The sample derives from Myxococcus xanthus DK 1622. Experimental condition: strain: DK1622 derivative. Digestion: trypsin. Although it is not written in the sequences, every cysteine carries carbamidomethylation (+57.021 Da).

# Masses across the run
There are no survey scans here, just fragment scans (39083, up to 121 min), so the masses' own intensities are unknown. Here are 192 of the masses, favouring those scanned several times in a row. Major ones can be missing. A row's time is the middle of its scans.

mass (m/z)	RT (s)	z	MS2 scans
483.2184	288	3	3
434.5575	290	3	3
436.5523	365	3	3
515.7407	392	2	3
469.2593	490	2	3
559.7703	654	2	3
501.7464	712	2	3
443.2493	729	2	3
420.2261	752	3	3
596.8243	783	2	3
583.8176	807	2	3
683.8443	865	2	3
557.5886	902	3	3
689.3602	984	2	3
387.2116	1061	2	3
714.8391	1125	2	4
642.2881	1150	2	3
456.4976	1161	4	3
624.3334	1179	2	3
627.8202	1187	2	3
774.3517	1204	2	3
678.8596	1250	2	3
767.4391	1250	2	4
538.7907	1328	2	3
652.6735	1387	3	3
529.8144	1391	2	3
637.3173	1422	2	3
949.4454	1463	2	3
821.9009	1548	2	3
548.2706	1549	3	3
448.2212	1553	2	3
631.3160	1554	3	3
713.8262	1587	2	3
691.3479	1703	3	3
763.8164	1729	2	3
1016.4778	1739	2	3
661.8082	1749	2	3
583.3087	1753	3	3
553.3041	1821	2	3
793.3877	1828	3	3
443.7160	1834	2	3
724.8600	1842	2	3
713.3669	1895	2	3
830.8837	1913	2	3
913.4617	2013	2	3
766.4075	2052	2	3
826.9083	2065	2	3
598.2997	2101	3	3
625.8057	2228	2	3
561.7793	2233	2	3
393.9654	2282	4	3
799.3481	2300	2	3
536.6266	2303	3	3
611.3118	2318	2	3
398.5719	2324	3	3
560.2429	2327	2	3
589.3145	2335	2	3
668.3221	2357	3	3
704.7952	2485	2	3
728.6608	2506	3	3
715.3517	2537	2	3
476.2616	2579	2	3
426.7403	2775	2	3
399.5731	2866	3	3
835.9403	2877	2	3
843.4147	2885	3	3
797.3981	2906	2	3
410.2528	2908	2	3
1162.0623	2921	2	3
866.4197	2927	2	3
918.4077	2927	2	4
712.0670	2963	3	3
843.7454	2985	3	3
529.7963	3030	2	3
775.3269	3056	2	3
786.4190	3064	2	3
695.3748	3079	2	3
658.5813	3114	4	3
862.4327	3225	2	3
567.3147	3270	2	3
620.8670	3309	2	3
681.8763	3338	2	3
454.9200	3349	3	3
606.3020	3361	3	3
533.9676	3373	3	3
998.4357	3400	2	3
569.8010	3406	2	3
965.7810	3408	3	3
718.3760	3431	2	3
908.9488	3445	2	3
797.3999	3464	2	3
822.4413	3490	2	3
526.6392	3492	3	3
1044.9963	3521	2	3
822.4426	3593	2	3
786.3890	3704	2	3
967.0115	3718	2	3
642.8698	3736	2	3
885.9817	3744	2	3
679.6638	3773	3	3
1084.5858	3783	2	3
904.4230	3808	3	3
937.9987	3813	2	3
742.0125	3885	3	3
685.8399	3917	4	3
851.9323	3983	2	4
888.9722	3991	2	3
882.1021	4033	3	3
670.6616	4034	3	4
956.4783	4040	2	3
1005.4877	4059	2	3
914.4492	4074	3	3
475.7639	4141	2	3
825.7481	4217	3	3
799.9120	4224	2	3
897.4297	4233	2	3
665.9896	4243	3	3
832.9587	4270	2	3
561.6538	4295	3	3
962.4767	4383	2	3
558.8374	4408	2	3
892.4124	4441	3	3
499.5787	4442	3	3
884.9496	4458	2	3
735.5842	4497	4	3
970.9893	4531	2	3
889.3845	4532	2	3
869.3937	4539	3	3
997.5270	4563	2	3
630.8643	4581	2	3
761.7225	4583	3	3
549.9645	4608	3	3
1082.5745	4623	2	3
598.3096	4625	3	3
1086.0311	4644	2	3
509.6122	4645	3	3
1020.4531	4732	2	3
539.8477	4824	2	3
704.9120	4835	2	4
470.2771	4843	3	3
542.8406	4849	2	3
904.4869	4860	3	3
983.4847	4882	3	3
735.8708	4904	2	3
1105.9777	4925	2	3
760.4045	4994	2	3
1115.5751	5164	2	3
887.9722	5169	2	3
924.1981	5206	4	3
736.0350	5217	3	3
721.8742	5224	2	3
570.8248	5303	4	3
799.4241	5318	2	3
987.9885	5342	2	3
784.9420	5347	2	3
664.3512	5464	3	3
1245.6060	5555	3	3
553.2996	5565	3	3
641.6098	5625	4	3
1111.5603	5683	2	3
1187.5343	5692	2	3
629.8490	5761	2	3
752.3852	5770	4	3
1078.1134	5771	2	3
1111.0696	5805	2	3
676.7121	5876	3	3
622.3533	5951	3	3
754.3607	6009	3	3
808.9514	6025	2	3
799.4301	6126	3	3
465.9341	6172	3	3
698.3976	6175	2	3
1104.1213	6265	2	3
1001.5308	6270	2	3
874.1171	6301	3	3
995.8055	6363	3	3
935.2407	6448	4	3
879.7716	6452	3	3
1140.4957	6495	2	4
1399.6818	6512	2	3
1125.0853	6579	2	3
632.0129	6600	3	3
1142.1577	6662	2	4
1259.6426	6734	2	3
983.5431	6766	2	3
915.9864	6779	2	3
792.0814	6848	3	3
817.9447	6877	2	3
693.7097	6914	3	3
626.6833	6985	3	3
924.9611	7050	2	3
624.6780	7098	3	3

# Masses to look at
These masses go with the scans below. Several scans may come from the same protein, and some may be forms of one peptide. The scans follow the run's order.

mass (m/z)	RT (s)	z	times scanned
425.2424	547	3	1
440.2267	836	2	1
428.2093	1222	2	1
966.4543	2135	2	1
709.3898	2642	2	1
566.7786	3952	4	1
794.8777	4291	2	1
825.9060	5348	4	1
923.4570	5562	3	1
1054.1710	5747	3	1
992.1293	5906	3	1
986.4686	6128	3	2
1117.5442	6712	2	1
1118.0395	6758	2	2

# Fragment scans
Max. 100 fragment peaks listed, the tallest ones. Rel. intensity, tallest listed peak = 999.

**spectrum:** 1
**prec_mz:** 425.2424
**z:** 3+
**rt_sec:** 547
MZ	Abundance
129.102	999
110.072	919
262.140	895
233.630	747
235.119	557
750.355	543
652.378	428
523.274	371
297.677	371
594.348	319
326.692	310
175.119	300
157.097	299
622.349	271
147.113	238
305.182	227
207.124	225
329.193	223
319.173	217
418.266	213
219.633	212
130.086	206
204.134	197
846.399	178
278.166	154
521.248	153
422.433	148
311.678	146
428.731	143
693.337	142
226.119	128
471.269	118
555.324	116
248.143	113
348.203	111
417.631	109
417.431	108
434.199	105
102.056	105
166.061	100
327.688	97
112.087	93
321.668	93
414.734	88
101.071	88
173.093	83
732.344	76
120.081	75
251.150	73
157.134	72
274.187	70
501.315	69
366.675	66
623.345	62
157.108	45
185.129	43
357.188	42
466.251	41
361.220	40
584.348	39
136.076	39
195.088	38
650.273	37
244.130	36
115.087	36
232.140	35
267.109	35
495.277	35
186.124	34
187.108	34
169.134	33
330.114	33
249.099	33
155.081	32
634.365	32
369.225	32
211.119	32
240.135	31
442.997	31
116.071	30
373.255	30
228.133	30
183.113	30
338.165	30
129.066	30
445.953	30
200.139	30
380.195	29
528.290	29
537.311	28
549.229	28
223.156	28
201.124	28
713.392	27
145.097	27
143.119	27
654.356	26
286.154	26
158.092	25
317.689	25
Putative peptide: RTAHGVPHITGK
Estimated probability: 0.99
Alternative assignments: nothing close
Labelled peaks:
y1-H2O	129.102
imm H	110.072
b5++	262.140
b4++	233.630
int. PH	235.119
y6	652.378
b5	523.274
y6++	326.692
y1	147.113
y3	305.182
int. PH-CO	207.124
b3	329.193
y4	418.266
y1-NH3	130.086
y2	204.134
y5++	278.166
b6++	311.678
b8++	428.731
y5	555.324
int. PHI	348.203
imm R-NH3	112.087
int. TA	173.093
int. HI	251.150
b4	466.251
int. HG	195.088
a5	495.277
y2-H2O	186.124
y2-NH3	187.108
int. TA-H2O	155.081
y6-H2O	634.365
y5-H2O	537.311
int. HI-CO	223.156
y4-NH3++	201.124
int. TA-CO	145.097
y6-H2O++	317.689
Further peaks fit a co-eluting peptide: VGATCVSR/2 at m/z 425.22, with b2 157.097, y1 175.119, b3 228.133, y3 361.220, y4 521.248, y6 693.337, y7 750.355

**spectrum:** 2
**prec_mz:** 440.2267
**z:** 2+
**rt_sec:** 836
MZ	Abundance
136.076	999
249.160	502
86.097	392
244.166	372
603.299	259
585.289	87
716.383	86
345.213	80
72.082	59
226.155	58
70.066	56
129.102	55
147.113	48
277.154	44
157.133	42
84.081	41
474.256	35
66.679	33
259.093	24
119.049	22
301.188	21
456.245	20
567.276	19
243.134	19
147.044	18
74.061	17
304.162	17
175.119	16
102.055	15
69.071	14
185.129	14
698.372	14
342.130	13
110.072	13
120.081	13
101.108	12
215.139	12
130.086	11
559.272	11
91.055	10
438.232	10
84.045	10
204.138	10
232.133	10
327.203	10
Putative peptide: YIEETPK
Estimated probability: 0.99
Alternative assignments: nothing close
Labelled peaks:
imm Y	136.076
a2	249.160
imm L/I	86.097
y2	244.166
y5	603.299
y5-H2O	585.289
y6	716.383
y3	345.213
y2-H2O	226.155
imm P	70.066
y1-H2O	129.102
y1	147.113
b2	277.154
imm K-NH3	84.081
y4	474.256
int. EE	259.093
y4-H2O	456.245
int. IE	243.134
imm T	74.061
imm E	102.055
y6-H2O	698.372
imm K	101.108
int. IE-CO	215.139
y1-NH3	130.086
imm E-H2O	84.045
y3-H2O	327.203

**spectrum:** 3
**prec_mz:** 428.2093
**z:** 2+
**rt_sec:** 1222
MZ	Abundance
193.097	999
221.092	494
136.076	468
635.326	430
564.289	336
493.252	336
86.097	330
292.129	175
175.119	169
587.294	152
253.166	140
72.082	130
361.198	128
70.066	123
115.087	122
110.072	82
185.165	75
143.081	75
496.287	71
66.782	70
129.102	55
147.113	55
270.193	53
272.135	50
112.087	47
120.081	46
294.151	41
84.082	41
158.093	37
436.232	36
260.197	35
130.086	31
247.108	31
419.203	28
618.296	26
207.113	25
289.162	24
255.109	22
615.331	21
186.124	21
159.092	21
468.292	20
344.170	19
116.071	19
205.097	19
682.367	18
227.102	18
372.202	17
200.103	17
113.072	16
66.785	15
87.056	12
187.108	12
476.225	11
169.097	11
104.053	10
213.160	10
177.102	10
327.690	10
Putative peptide: GYAAGFNR
Estimated probability: 0.99
Alternative assignments: nothing close
Labelled peaks:
a2	193.097
b2	221.092
imm Y	136.076
y6	635.326
y5	564.289
y4	493.252
b3	292.129
y1	175.119
int. AA-CO	115.087
int. AA	143.081
y2-NH3	272.135
imm R-NH3	112.087
imm F	120.081
y1-NH3	158.093
y3	436.232
precursor-H2O++	419.203
y6-NH3	618.296
y2	289.162
int. GF	205.097
int. AAG	200.103
imm N	87.056
y4-NH3	476.225
int. GF-CO	177.102

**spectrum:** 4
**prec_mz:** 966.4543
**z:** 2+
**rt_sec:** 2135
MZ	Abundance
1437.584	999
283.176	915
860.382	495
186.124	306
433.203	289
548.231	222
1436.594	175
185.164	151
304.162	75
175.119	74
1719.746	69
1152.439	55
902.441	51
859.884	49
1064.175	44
Putative peptide: LVPGKPTSYYYDN[+0.9840]EER
Estimated probability: 0.90
Alternative assignments: nothing close
Labelled peaks:
y11	1437.584
int. PGK	283.176
y14++	860.382
int. GK	186.124
y3	433.203
y4	548.231
a2	185.164
y2	304.162
y1	175.119
y14	1719.746
y8	1152.439

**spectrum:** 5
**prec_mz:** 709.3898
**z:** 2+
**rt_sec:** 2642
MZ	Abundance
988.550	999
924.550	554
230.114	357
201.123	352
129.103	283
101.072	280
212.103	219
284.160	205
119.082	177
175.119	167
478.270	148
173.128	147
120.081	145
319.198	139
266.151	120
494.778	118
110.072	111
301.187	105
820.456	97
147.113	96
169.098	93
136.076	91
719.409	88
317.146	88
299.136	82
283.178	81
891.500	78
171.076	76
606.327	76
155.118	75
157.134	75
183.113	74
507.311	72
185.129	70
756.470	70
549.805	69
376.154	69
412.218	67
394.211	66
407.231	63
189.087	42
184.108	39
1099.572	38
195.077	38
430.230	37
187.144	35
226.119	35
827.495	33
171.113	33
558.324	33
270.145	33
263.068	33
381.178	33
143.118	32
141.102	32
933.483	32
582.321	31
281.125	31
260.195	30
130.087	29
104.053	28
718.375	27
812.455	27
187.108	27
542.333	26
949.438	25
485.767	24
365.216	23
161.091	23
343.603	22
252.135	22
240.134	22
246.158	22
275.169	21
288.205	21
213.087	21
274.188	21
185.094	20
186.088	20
Putative peptide: ISTQPATLQAM[+15.9949]LK
Estimated probability: 0.99
Alternative assignments: nothing close
Labelled peaks:
y9	988.550
y9-CH4SO	924.550
b2	201.123
y1-H2O	129.103
imm Q	101.072
b3-H2O	284.160
y4	478.270
a2	173.128
y9++	494.778
y7	820.456
y1	147.113
y6	719.409
int. STQ	317.146
int. STQ-H2O	299.136
y8	891.500
y5	606.327
b2-H2O	183.113
y10-H2O++	549.805
b4-H2O	412.218
y3	407.231
y10-NH3	1099.572
b4	430.230
y8-CH4SO	827.495
int. PAT	270.145
int. PATLQA	582.321
y2	260.195
y1-NH3	130.087
imm M	104.053
b8	812.455
y5-CH4SO	542.333
y9-H2O++	485.767
int. PAT-H2O	252.135

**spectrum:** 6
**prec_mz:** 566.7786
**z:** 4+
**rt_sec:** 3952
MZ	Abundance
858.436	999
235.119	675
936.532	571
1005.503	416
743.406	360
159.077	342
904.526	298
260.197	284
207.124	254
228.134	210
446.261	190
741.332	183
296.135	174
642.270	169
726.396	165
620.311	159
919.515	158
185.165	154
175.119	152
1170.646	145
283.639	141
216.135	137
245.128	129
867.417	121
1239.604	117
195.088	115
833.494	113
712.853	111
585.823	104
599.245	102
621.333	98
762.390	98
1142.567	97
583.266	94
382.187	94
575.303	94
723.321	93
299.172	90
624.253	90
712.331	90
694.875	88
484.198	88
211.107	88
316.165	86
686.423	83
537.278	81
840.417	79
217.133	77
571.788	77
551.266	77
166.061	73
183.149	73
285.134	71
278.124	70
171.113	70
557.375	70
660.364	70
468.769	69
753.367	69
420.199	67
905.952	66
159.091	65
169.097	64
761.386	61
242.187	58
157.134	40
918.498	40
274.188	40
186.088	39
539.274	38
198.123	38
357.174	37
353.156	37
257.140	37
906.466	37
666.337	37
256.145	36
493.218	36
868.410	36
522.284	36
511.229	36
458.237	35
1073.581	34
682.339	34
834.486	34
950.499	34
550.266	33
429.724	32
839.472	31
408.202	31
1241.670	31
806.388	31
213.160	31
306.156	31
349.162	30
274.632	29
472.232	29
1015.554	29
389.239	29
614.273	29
Putative peptide: SATGHGMVVANPHFPWEGELK
Estimated probability: 0.99
Alternative assignments: nothing close
Labelled peaks:
y7	858.436
y8	1005.503
b2	159.077
y2	260.197
y4	446.261
b8	741.332
int. TGH	296.135
b7	642.270
y10++	620.311
y10	1239.604
y12++	712.853
int. PWEGE	599.245
y13++	762.390
y9	1142.567
int. PHF	382.187
y5	575.303
b8-H2O	723.321
b7-H2O	624.253
int. PWEGEL	712.331
b9	840.417
y9++	571.788
int. TGH-H2O	278.124
int. ANPH	420.199
y16++	905.952
imm W	159.091
y6	761.386
y2-H2O	242.187
int. TGHG	353.156
b6-H2O	493.218
b6	511.229
y7++	429.724
int. NPH	349.162
y3	389.239
a7	614.273

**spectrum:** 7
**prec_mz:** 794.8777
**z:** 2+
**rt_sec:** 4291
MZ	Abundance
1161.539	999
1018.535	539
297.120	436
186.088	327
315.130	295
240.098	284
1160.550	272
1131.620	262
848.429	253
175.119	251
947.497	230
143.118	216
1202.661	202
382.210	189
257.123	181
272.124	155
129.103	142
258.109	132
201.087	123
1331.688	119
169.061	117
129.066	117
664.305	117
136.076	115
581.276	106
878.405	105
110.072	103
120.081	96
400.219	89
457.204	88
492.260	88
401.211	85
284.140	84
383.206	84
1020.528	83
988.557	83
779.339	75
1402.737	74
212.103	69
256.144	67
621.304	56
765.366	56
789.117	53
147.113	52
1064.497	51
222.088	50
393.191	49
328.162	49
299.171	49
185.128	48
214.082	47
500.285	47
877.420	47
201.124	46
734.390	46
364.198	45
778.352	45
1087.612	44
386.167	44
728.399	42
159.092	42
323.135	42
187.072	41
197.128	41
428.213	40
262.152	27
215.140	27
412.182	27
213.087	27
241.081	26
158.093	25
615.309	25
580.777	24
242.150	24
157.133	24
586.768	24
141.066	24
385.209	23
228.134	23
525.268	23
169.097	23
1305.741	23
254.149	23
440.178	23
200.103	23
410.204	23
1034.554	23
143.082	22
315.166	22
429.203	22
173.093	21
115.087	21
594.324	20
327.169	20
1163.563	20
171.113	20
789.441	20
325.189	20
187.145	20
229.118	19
Putative peptide: EQGIPWVN[+0.9840]TMAADR
Estimated probability: 0.95
Alternative assignments: nothing close
Labelled peaks:
y10	1161.539
b3-H2O	297.120
b3	315.130
b2-H2O	240.098
y1	175.119
b2	258.109
y6	664.305
y10++	581.276
y8	878.405
a4	400.219
int. PWV	383.206
y7	779.339
int. QGI	299.171
imm W	159.092
b4	428.213
b2-NH3	241.081
y1-NH3	158.093
b5	525.268
b4-H2O	410.204

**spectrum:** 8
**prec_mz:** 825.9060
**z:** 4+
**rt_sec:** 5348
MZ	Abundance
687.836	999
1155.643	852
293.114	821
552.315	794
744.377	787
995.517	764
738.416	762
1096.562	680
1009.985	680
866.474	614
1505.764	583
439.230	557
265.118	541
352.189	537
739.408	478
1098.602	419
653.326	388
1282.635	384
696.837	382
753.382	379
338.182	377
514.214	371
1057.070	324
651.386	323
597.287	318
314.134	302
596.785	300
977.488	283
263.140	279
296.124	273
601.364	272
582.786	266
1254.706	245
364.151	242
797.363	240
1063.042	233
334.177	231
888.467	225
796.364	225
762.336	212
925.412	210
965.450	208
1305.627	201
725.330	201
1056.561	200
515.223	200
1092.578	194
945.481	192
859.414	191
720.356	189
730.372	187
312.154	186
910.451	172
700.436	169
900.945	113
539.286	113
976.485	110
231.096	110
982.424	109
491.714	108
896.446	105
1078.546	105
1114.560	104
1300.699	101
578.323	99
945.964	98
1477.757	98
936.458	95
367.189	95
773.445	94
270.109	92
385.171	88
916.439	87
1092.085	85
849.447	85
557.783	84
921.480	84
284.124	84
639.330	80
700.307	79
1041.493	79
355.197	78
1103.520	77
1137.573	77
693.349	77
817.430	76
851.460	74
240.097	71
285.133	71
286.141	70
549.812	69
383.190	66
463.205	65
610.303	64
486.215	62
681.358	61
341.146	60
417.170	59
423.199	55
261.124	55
Putative peptide: RMYSSHYGPIISIPDTAEWTEQSVLTYR
Estimated probability: 0.99
Alternative assignments: nothing close
Labelled peaks:
b12-H2O++	687.836
y4	552.315
b13-H2O++	744.377
y8	995.517
y6	738.416
y9	1096.562
b18++	1009.985
y7	866.474
b13	1505.764
y3	439.230
int. TY	265.118
b11++	653.326
y10	1282.635
b12++	696.837
b13++	753.382
y2	338.182
int. PDTAE	514.214
y5	651.386
b10++ isotope	597.287
int. PDT	314.134
b10++	596.785
int. PDT-H2O	296.124
b6	762.336
b7	925.412
b11	1305.627
b17++	945.481
b15++	859.414
b16-H2O++	900.945
int. TE	231.096
b8	982.424
b8++	491.714
y9-H2O	1078.546
y16-H2O++	945.964
a13	1477.757
b17-H2O++	936.458
int. PDTA	385.171
y7-NH3	849.447
b7++	463.205

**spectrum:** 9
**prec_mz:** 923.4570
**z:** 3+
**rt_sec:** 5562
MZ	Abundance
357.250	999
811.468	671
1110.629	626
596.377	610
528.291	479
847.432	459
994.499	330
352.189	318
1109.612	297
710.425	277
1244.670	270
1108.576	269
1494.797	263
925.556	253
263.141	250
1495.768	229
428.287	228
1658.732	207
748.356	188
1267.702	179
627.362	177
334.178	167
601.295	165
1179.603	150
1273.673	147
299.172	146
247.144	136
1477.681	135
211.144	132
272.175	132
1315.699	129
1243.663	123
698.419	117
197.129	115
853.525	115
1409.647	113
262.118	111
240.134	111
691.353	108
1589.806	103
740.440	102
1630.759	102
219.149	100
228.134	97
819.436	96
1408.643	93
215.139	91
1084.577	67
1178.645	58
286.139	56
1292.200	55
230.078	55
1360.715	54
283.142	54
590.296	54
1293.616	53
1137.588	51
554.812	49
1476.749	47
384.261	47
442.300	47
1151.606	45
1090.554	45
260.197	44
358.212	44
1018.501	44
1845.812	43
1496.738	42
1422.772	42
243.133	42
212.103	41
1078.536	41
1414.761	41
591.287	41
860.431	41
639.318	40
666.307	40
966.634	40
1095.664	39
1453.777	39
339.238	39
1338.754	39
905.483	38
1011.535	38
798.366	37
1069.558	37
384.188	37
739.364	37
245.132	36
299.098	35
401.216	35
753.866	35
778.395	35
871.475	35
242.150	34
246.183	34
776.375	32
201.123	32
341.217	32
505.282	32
Putative peptide: LDRTDFVFNANDSYWLTNPAAPLK
Estimated probability: 0.99
Alternative assignments: nothing close
Labelled peaks:
y3	357.250
y8	811.468
y10	1110.629
y6	596.377
b7	847.432
b8	994.499
y7	710.425
y4	428.287
b14	1658.732
b6	748.356
b5	601.295
y11	1273.673
b13-H2O	1477.681
int. PL	211.144
int. LT-H2O	197.129
b12 isotope	1409.647
int. FN	262.118
int. PAA	240.134
y14	1589.806
a14	1630.759
a7	819.436
b12	1408.643
int. LT	215.139
int. ND	230.078
y12	1360.715
int. NPA	283.142
b10++	590.296
b11	1293.616
y2	260.197
int. NP	212.103
y3-H2O	339.238
int. TNPA	384.188
int. WLT	401.216
a2	201.123
Further peaks fit a co-eluting peptide: VFFDADGELLIVPQAGR/2 at m/z 923.99, with b2 247.144, y5 528.291, y6 627.362, y7 740.440, y8 853.525, y12 1267.702

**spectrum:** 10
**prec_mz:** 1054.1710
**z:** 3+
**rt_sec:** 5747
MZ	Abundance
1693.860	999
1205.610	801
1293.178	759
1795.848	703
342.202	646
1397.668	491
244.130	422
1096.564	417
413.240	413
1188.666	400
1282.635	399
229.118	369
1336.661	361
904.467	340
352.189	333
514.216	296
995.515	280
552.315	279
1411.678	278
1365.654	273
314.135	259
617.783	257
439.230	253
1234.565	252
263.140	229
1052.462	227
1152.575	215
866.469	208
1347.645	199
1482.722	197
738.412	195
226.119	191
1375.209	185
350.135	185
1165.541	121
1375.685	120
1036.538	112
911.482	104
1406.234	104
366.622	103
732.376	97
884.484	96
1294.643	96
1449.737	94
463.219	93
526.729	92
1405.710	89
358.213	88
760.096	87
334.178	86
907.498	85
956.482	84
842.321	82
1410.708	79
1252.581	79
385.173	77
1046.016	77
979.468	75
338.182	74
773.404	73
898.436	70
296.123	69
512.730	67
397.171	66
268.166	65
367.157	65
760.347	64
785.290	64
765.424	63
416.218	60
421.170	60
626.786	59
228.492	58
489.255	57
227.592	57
Against scan 8, this peptide measures about 140.10 Da lighter. Recurring here: that scan's y2, y3, y4, y6, y7, y8, y9 and y10. Moved by the same mass, divided by the ion's charge: scan 8's b7 to 785.290 (b6 here), b8 to 842.321 (b7 here), b10++ to 526.729 (b9++ here), b11 to 1165.541 (b10 here), b12++ to 626.786 (b11++ here).
Putative peptide: M[+15.9949]YSSHYGPIISIPDTAEWTEQSVLTYR
Estimated probability: 0.99
Alternative assignments: nothing close
Labelled peaks:
y15	1795.848
y9	1096.564
y10	1282.635
int. PDTAE	514.216
y8	995.515
y4	552.315
y11	1411.678
b12	1365.654
int. PDT	314.135
b11-H2O++	617.783
y3	439.230
b11-H2O	1234.565
b9	1052.462
y7	866.469
b12-H2O	1347.645
y12	1482.722
y6	738.412
b10	1165.541
b9++	526.729
b7	842.321
b11	1252.581
int. PDTA	385.173
y18-H2O++	1046.016
y2	338.182
y15++	898.436
int. PDT-H2O	296.123
int. GPI	268.166
b6	785.290
b4-CH4SO	421.170
b11++	626.786
y8-H2O++	489.255

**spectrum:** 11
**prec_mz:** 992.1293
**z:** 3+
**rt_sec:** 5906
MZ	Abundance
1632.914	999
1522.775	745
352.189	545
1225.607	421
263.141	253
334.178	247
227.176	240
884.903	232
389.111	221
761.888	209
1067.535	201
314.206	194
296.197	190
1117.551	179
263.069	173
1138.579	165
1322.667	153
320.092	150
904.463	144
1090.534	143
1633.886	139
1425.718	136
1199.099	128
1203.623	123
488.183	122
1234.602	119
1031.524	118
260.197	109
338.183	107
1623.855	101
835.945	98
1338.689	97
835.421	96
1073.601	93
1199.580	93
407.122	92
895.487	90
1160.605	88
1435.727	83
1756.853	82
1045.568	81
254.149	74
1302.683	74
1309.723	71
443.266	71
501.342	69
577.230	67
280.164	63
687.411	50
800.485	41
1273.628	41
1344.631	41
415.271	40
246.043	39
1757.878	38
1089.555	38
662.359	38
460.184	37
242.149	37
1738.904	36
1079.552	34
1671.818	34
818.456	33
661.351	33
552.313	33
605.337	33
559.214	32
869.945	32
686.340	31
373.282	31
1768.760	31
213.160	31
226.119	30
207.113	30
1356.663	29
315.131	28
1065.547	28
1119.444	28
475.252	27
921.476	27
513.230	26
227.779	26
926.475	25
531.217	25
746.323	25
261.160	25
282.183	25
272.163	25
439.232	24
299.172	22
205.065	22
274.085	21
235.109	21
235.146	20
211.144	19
Putative peptide: DM[+15.9949]GSVAYGN[+0.9840]GYAFAQDHVCILADQILK via the M+1 peak
Estimated probability: 0.90
Alternative assignments: nothing close
Labelled peaks:
y22-H2O++	1225.607
int. VAY	334.178
b4-H2O	389.111
y20++	1117.551
b2	263.069
b3	320.092
y21++	1199.099
b5-H2O	488.183
y22++	1234.602
y18++	1031.524
y2	260.197
y14	1623.855
y9	1073.601
b4	407.122
y11	1309.723
y4	501.342
b6	577.230
y6	687.411
y7	800.485
b6-H2O	559.214
y3	373.282
int. AQD	315.131
y16++	921.476
b6-CH4SO	513.230

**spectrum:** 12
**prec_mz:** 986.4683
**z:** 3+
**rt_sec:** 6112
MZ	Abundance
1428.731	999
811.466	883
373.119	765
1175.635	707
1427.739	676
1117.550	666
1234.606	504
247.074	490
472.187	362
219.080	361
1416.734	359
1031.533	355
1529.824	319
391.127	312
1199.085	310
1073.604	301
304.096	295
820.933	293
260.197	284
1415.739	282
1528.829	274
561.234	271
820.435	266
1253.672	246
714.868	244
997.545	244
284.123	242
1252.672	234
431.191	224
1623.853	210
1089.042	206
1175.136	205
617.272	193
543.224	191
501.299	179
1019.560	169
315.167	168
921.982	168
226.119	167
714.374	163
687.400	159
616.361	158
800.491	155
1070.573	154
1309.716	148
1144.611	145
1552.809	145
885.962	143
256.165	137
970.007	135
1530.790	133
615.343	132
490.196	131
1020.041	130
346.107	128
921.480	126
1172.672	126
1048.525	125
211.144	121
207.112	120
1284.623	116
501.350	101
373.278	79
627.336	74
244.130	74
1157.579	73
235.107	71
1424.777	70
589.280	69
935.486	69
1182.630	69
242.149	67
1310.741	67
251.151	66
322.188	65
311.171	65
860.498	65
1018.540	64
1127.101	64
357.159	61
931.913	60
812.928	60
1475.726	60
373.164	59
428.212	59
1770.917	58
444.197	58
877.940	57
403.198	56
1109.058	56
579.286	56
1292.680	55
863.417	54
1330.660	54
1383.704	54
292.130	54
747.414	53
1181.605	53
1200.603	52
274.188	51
Putative peptide: DMGSVAYGN[+0.9840]GYAFAQDHVCILADQILK
Estimated probability: 0.98
Alternative assignments: nothing close
Labelled peaks:
b4-H2O	373.119
y20++	1117.550
y22++	1234.606
b2	247.074
b5-H2O	472.187
a2	219.080
y18++	1031.533
b4	391.127
y21++	1199.085
y9	1073.604
b3	304.096
y2	260.197
b6	561.234
y14	1623.853
y19++	1089.042
b6-H2O	543.224
int. GSVA	315.167
y16++ isotope	921.982
int. GSV-H2O	226.119
y6	687.400
y5	616.361
y7	800.491
y11	1309.716
y13	1552.809
y15++	885.962
b5	490.196
y16++	921.480
y10	1172.672
y3	373.278
int. GSV	244.130
y12	1424.777
int. LADQ	428.212
y15	1770.917
y11-NH3	1292.680
int. AYG	292.130

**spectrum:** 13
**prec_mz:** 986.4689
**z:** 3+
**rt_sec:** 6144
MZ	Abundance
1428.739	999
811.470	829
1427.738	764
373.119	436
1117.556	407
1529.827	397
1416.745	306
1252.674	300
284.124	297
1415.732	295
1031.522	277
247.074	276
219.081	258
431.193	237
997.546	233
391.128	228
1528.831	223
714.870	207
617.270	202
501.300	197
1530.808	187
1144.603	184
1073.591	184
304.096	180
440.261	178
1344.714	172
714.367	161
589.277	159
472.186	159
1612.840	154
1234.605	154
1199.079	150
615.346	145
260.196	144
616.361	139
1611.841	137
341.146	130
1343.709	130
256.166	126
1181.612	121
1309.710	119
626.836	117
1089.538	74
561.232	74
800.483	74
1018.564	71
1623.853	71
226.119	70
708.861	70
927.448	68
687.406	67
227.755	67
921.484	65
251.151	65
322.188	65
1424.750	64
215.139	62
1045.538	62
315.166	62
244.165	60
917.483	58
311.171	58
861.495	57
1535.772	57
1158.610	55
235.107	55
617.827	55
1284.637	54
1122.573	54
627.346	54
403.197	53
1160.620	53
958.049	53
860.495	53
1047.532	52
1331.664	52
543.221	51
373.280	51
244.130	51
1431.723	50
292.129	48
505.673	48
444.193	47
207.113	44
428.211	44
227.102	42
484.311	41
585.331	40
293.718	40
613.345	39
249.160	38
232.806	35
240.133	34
Same precursor as scan 12. The peaks in common include that scan's y11, y12, y14, y16++, y18++, y20++, y21++ and y22++.
Putative peptide: DMGSVAYGN[+0.9840]GYAFAQDHVCILADQILK
Estimated probability: 0.98
Alternative assignments: nothing close
Labelled peaks:
b4-H2O	373.119
y20++	1117.556
y18++	1031.522
b2	247.074
a2	219.081
b4	391.128
y9	1073.591
b3	304.096
b5-H2O	472.186
y22++	1234.605
y21++	1199.079
y2	260.196
y5	616.361
y11	1309.710
b6	561.232
y7	800.483
y14	1623.853
int. GSV-H2O	226.119
y6	687.406
y16++	921.484
y12	1424.750
int. GSVA	315.166
y13-NH3	1535.772
b6-H2O	543.221
y3	373.280
int. GSV	244.130
int. AYG	292.129
int. LADQ	428.211
y4-NH3	484.311

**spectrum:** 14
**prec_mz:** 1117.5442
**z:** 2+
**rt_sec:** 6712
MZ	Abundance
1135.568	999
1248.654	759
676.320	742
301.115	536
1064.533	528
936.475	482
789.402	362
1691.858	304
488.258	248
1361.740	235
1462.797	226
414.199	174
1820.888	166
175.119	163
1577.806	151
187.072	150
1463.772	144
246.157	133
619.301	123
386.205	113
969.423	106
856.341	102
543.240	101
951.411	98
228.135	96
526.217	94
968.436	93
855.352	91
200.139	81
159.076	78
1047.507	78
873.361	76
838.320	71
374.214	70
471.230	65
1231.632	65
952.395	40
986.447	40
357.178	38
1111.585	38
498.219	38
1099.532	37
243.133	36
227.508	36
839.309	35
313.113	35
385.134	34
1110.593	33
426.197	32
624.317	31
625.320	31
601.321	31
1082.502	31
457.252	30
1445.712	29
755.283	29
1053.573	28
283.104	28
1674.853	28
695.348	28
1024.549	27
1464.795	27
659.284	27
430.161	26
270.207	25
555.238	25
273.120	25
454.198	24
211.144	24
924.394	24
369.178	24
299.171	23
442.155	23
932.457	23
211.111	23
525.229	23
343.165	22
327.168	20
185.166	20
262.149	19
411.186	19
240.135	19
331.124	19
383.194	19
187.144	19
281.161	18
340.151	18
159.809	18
Putative peptide: DANLENDTLLAQFLGMNQAR
Estimated probability: 0.99
Alternative assignments: nothing close
Labelled peaks:
y10	1135.568
y11	1248.654
y6	676.320
b3	301.115
y9	1064.533
y8	936.475
y7	789.402
y15	1691.858
y4	488.258
y12	1361.740
y13	1462.797
b4	414.199
y16	1820.888
y1	175.119
y14	1577.806
b2	187.072
y2	246.157
y5	619.301
a4	386.205
b9-NH3	969.423
b8-NH3	856.341
b5	543.240
int. NL	228.135
b5-NH3	526.217
b9-H2O	968.436
b8-H2O	855.352
int. NL-CO	200.139
a2	159.076
y9-NH3	1047.507
b8	873.361
y3	374.214
y4-NH3	471.230
y11-NH3	1231.632
b9	986.447
int. NLE	357.178
b10	1099.532
int. LE	243.133
int. NDT-H2O	313.113
b10-NH3	1082.502
b7-NH3	755.283
b3-H2O	283.104
a3	273.120
int. ANL	299.171
b5-H2O	525.229
int. NDT	331.124

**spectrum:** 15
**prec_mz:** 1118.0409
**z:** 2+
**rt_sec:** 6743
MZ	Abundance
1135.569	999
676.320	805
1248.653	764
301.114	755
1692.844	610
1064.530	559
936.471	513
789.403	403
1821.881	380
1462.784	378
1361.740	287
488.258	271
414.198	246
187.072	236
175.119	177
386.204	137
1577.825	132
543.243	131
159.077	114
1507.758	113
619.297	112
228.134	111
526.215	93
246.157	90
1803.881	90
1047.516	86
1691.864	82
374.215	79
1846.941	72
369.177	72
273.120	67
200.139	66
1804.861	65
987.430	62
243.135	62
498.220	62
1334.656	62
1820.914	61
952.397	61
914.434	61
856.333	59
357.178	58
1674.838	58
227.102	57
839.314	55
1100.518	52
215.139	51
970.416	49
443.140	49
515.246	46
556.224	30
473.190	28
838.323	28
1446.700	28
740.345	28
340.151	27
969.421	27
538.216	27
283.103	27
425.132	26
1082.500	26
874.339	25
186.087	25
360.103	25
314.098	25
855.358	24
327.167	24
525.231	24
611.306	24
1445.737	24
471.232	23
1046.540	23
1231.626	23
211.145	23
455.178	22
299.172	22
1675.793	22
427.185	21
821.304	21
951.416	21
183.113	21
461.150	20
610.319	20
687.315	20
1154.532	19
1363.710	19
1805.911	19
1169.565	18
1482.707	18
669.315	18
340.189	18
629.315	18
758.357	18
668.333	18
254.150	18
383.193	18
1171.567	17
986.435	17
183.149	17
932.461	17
Relative to scan 14, the neutral mass is about 0.99 Da heavier. Recurring here: scan 14's y7, y8, y9, y10, y11, y12, y13 and y14. Moved by the same mass: that scan's b8 to 874.339, b9 to 987.430, b10 to 1100.518, y15 to 1692.844, y16 to 1821.881.
Putative peptide: DANLEN[+0.9840]DTLLAQFLGMNQAR
Estimated probability: 0.99
Alternative assignments: nothing close
Labelled peaks:
y10	1135.569
y6	676.320
y11	1248.653
b3	301.114
y15	1692.844
y9	1064.530
y8	936.471
y7	789.403
y16	1821.881
y13	1462.784
y12	1361.740
y4	488.258
b4	414.198
b2	187.072
y1	175.119
a4	386.204
y14	1577.825
b5	543.243
a2	159.077
y5	619.297
int. NL	228.134
b5-NH3	526.215
y2	246.157
y16-H2O	1803.881
y9-NH3	1047.516
y3	374.215
a3	273.120
int. NL-CO	200.139
y16-NH3	1804.861
b9	987.430
int. LE	243.135
b8-H2O	856.333
int. NLE	357.178
y15-H2O	1674.838
b10	1100.518
int. TL	215.139
a5	515.246
int. LEN[+0.9840]D	473.190
b9-H2O	969.421
b3-H2O	283.103
b10-H2O	1082.500
b8	874.339
int. AN	186.087
int. EN[+0.9840]D	360.103
b5-H2O	525.231
y4-NH3	471.232
y11-NH3	1231.626
int. ANL	299.172
y15-NH3	1675.793
int. EN[+0.9840]DT	461.150
b11-NH3	1154.532

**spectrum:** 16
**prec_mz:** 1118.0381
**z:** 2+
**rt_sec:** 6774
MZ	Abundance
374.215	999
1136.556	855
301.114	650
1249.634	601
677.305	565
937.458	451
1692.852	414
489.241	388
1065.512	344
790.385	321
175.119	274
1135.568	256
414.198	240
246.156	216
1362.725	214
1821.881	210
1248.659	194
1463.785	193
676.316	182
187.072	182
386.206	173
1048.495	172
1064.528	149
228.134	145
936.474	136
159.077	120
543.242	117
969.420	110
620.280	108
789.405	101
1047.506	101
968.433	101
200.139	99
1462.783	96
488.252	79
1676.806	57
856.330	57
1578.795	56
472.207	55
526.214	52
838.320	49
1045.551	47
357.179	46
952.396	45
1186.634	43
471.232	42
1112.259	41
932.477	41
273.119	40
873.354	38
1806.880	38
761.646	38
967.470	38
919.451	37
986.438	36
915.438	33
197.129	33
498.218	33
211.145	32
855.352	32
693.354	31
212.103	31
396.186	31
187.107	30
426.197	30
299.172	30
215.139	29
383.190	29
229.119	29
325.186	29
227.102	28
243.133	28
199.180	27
The same precursor as scan 15. A modification may sit on another residue here, which would move the fragments between the two sites. The peaks in common include scan 15's b3, b4, b5, y1, y2, y3, y15 and y16.
Putative peptide: DANLENDTLLAQFLGMN[+0.9840]QAR
Estimated probability: 0.98
Alternative assignments: nothing close
Labelled peaks:
y3	374.215
y10	1136.556
b3	301.114
y11	1249.634
y6	677.305
y8	937.458
y15	1692.852
y4	489.241
y9	1065.512
y7	790.385
y1	175.119
b4	414.198
y2	246.156
y12	1362.725
y16	1821.881
y13	1463.785
b2	187.072
a4	386.206
y9-NH3	1048.495
int. NL	228.134
a2	159.077
b5	543.242
b9-NH3	969.420
y5	620.280
b9-H2O	968.433
int. NL-CO	200.139
b8-NH3	856.330
y14	1578.795
int. LEND	472.207
b5-NH3	526.214
int. NLE	357.179
y4-H2O	471.232
a3	273.119
b8	873.354
b9	986.438
int. TL-H2O	197.129
b8-H2O	855.352
b4-H2O	396.186
int. ANL	299.172
int. TL	215.139
int. LE	243.133

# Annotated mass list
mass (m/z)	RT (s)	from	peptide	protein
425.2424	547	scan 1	RTAHGVPHITGK	Penicillin acylase family protein (Q1D8A6)
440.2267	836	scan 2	YIEETPK	Penicillin acylase family protein (Q1D8A6)
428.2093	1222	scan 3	GYAAGFNR	Penicillin acylase family protein (Q1D8A6)
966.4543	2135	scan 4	LVPGKPTSYYYDN[+0.9840]EER	Penicillin acylase family protein (Q1D8A6)
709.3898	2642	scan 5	ISTQPATLQAM[+15.9949]LK	Penicillin acylase family protein (Q1D8A6)
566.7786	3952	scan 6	SATGHGMVVANPHFPWEGELK	Penicillin acylase family protein (Q1D8A6)
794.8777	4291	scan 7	EQGIPWVN[+0.9840]TMAADR	Penicillin acylase family protein (Q1D8A6)
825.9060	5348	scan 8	RMYSSHYGPIISIPDTAEWTEQSVLTYR	Penicillin acylase family protein (Q1D8A6)
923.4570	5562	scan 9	LDRTDFVFNANDSYWLTNPAAPLK	Penicillin acylase family protein (Q1D8A6)
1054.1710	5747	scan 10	M[+15.9949]YSSHYGPIISIPDTAEWTEQSVLTYR	Penicillin acylase family protein (Q1D8A6)
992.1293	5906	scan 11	DM[+15.9949]GSVAYGN[+0.9840]GYAFAQDHVCILADQILK via the M+1 peak	Penicillin acylase family protein (Q1D8A6)
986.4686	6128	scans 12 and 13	DMGSVAYGN[+0.9840]GYAFAQDHVCILADQILK	Penicillin acylase family protein (Q1D8A6)
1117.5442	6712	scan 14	DANLENDTLLAQFLGMNQAR	Penicillin acylase family protein (Q1D8A6)
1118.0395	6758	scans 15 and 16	DANLEN[+0.9840]DTLLAQFLGMNQAR	Penicillin acylase family protein (Q1D8A6)

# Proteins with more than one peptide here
- Scans 1, 2, 3, 4, 5, 6, 7, 8, 9, 10, 11, 12, 13, 14, 15 and 16: 12 peptides of Penicillin acylase family protein (MXAN_2906, Q1D8A6). These scans cover residues 47-85, 122-149, 233-253, 305-320, 344-391, 403-416 and 491-514 of its 823 residues.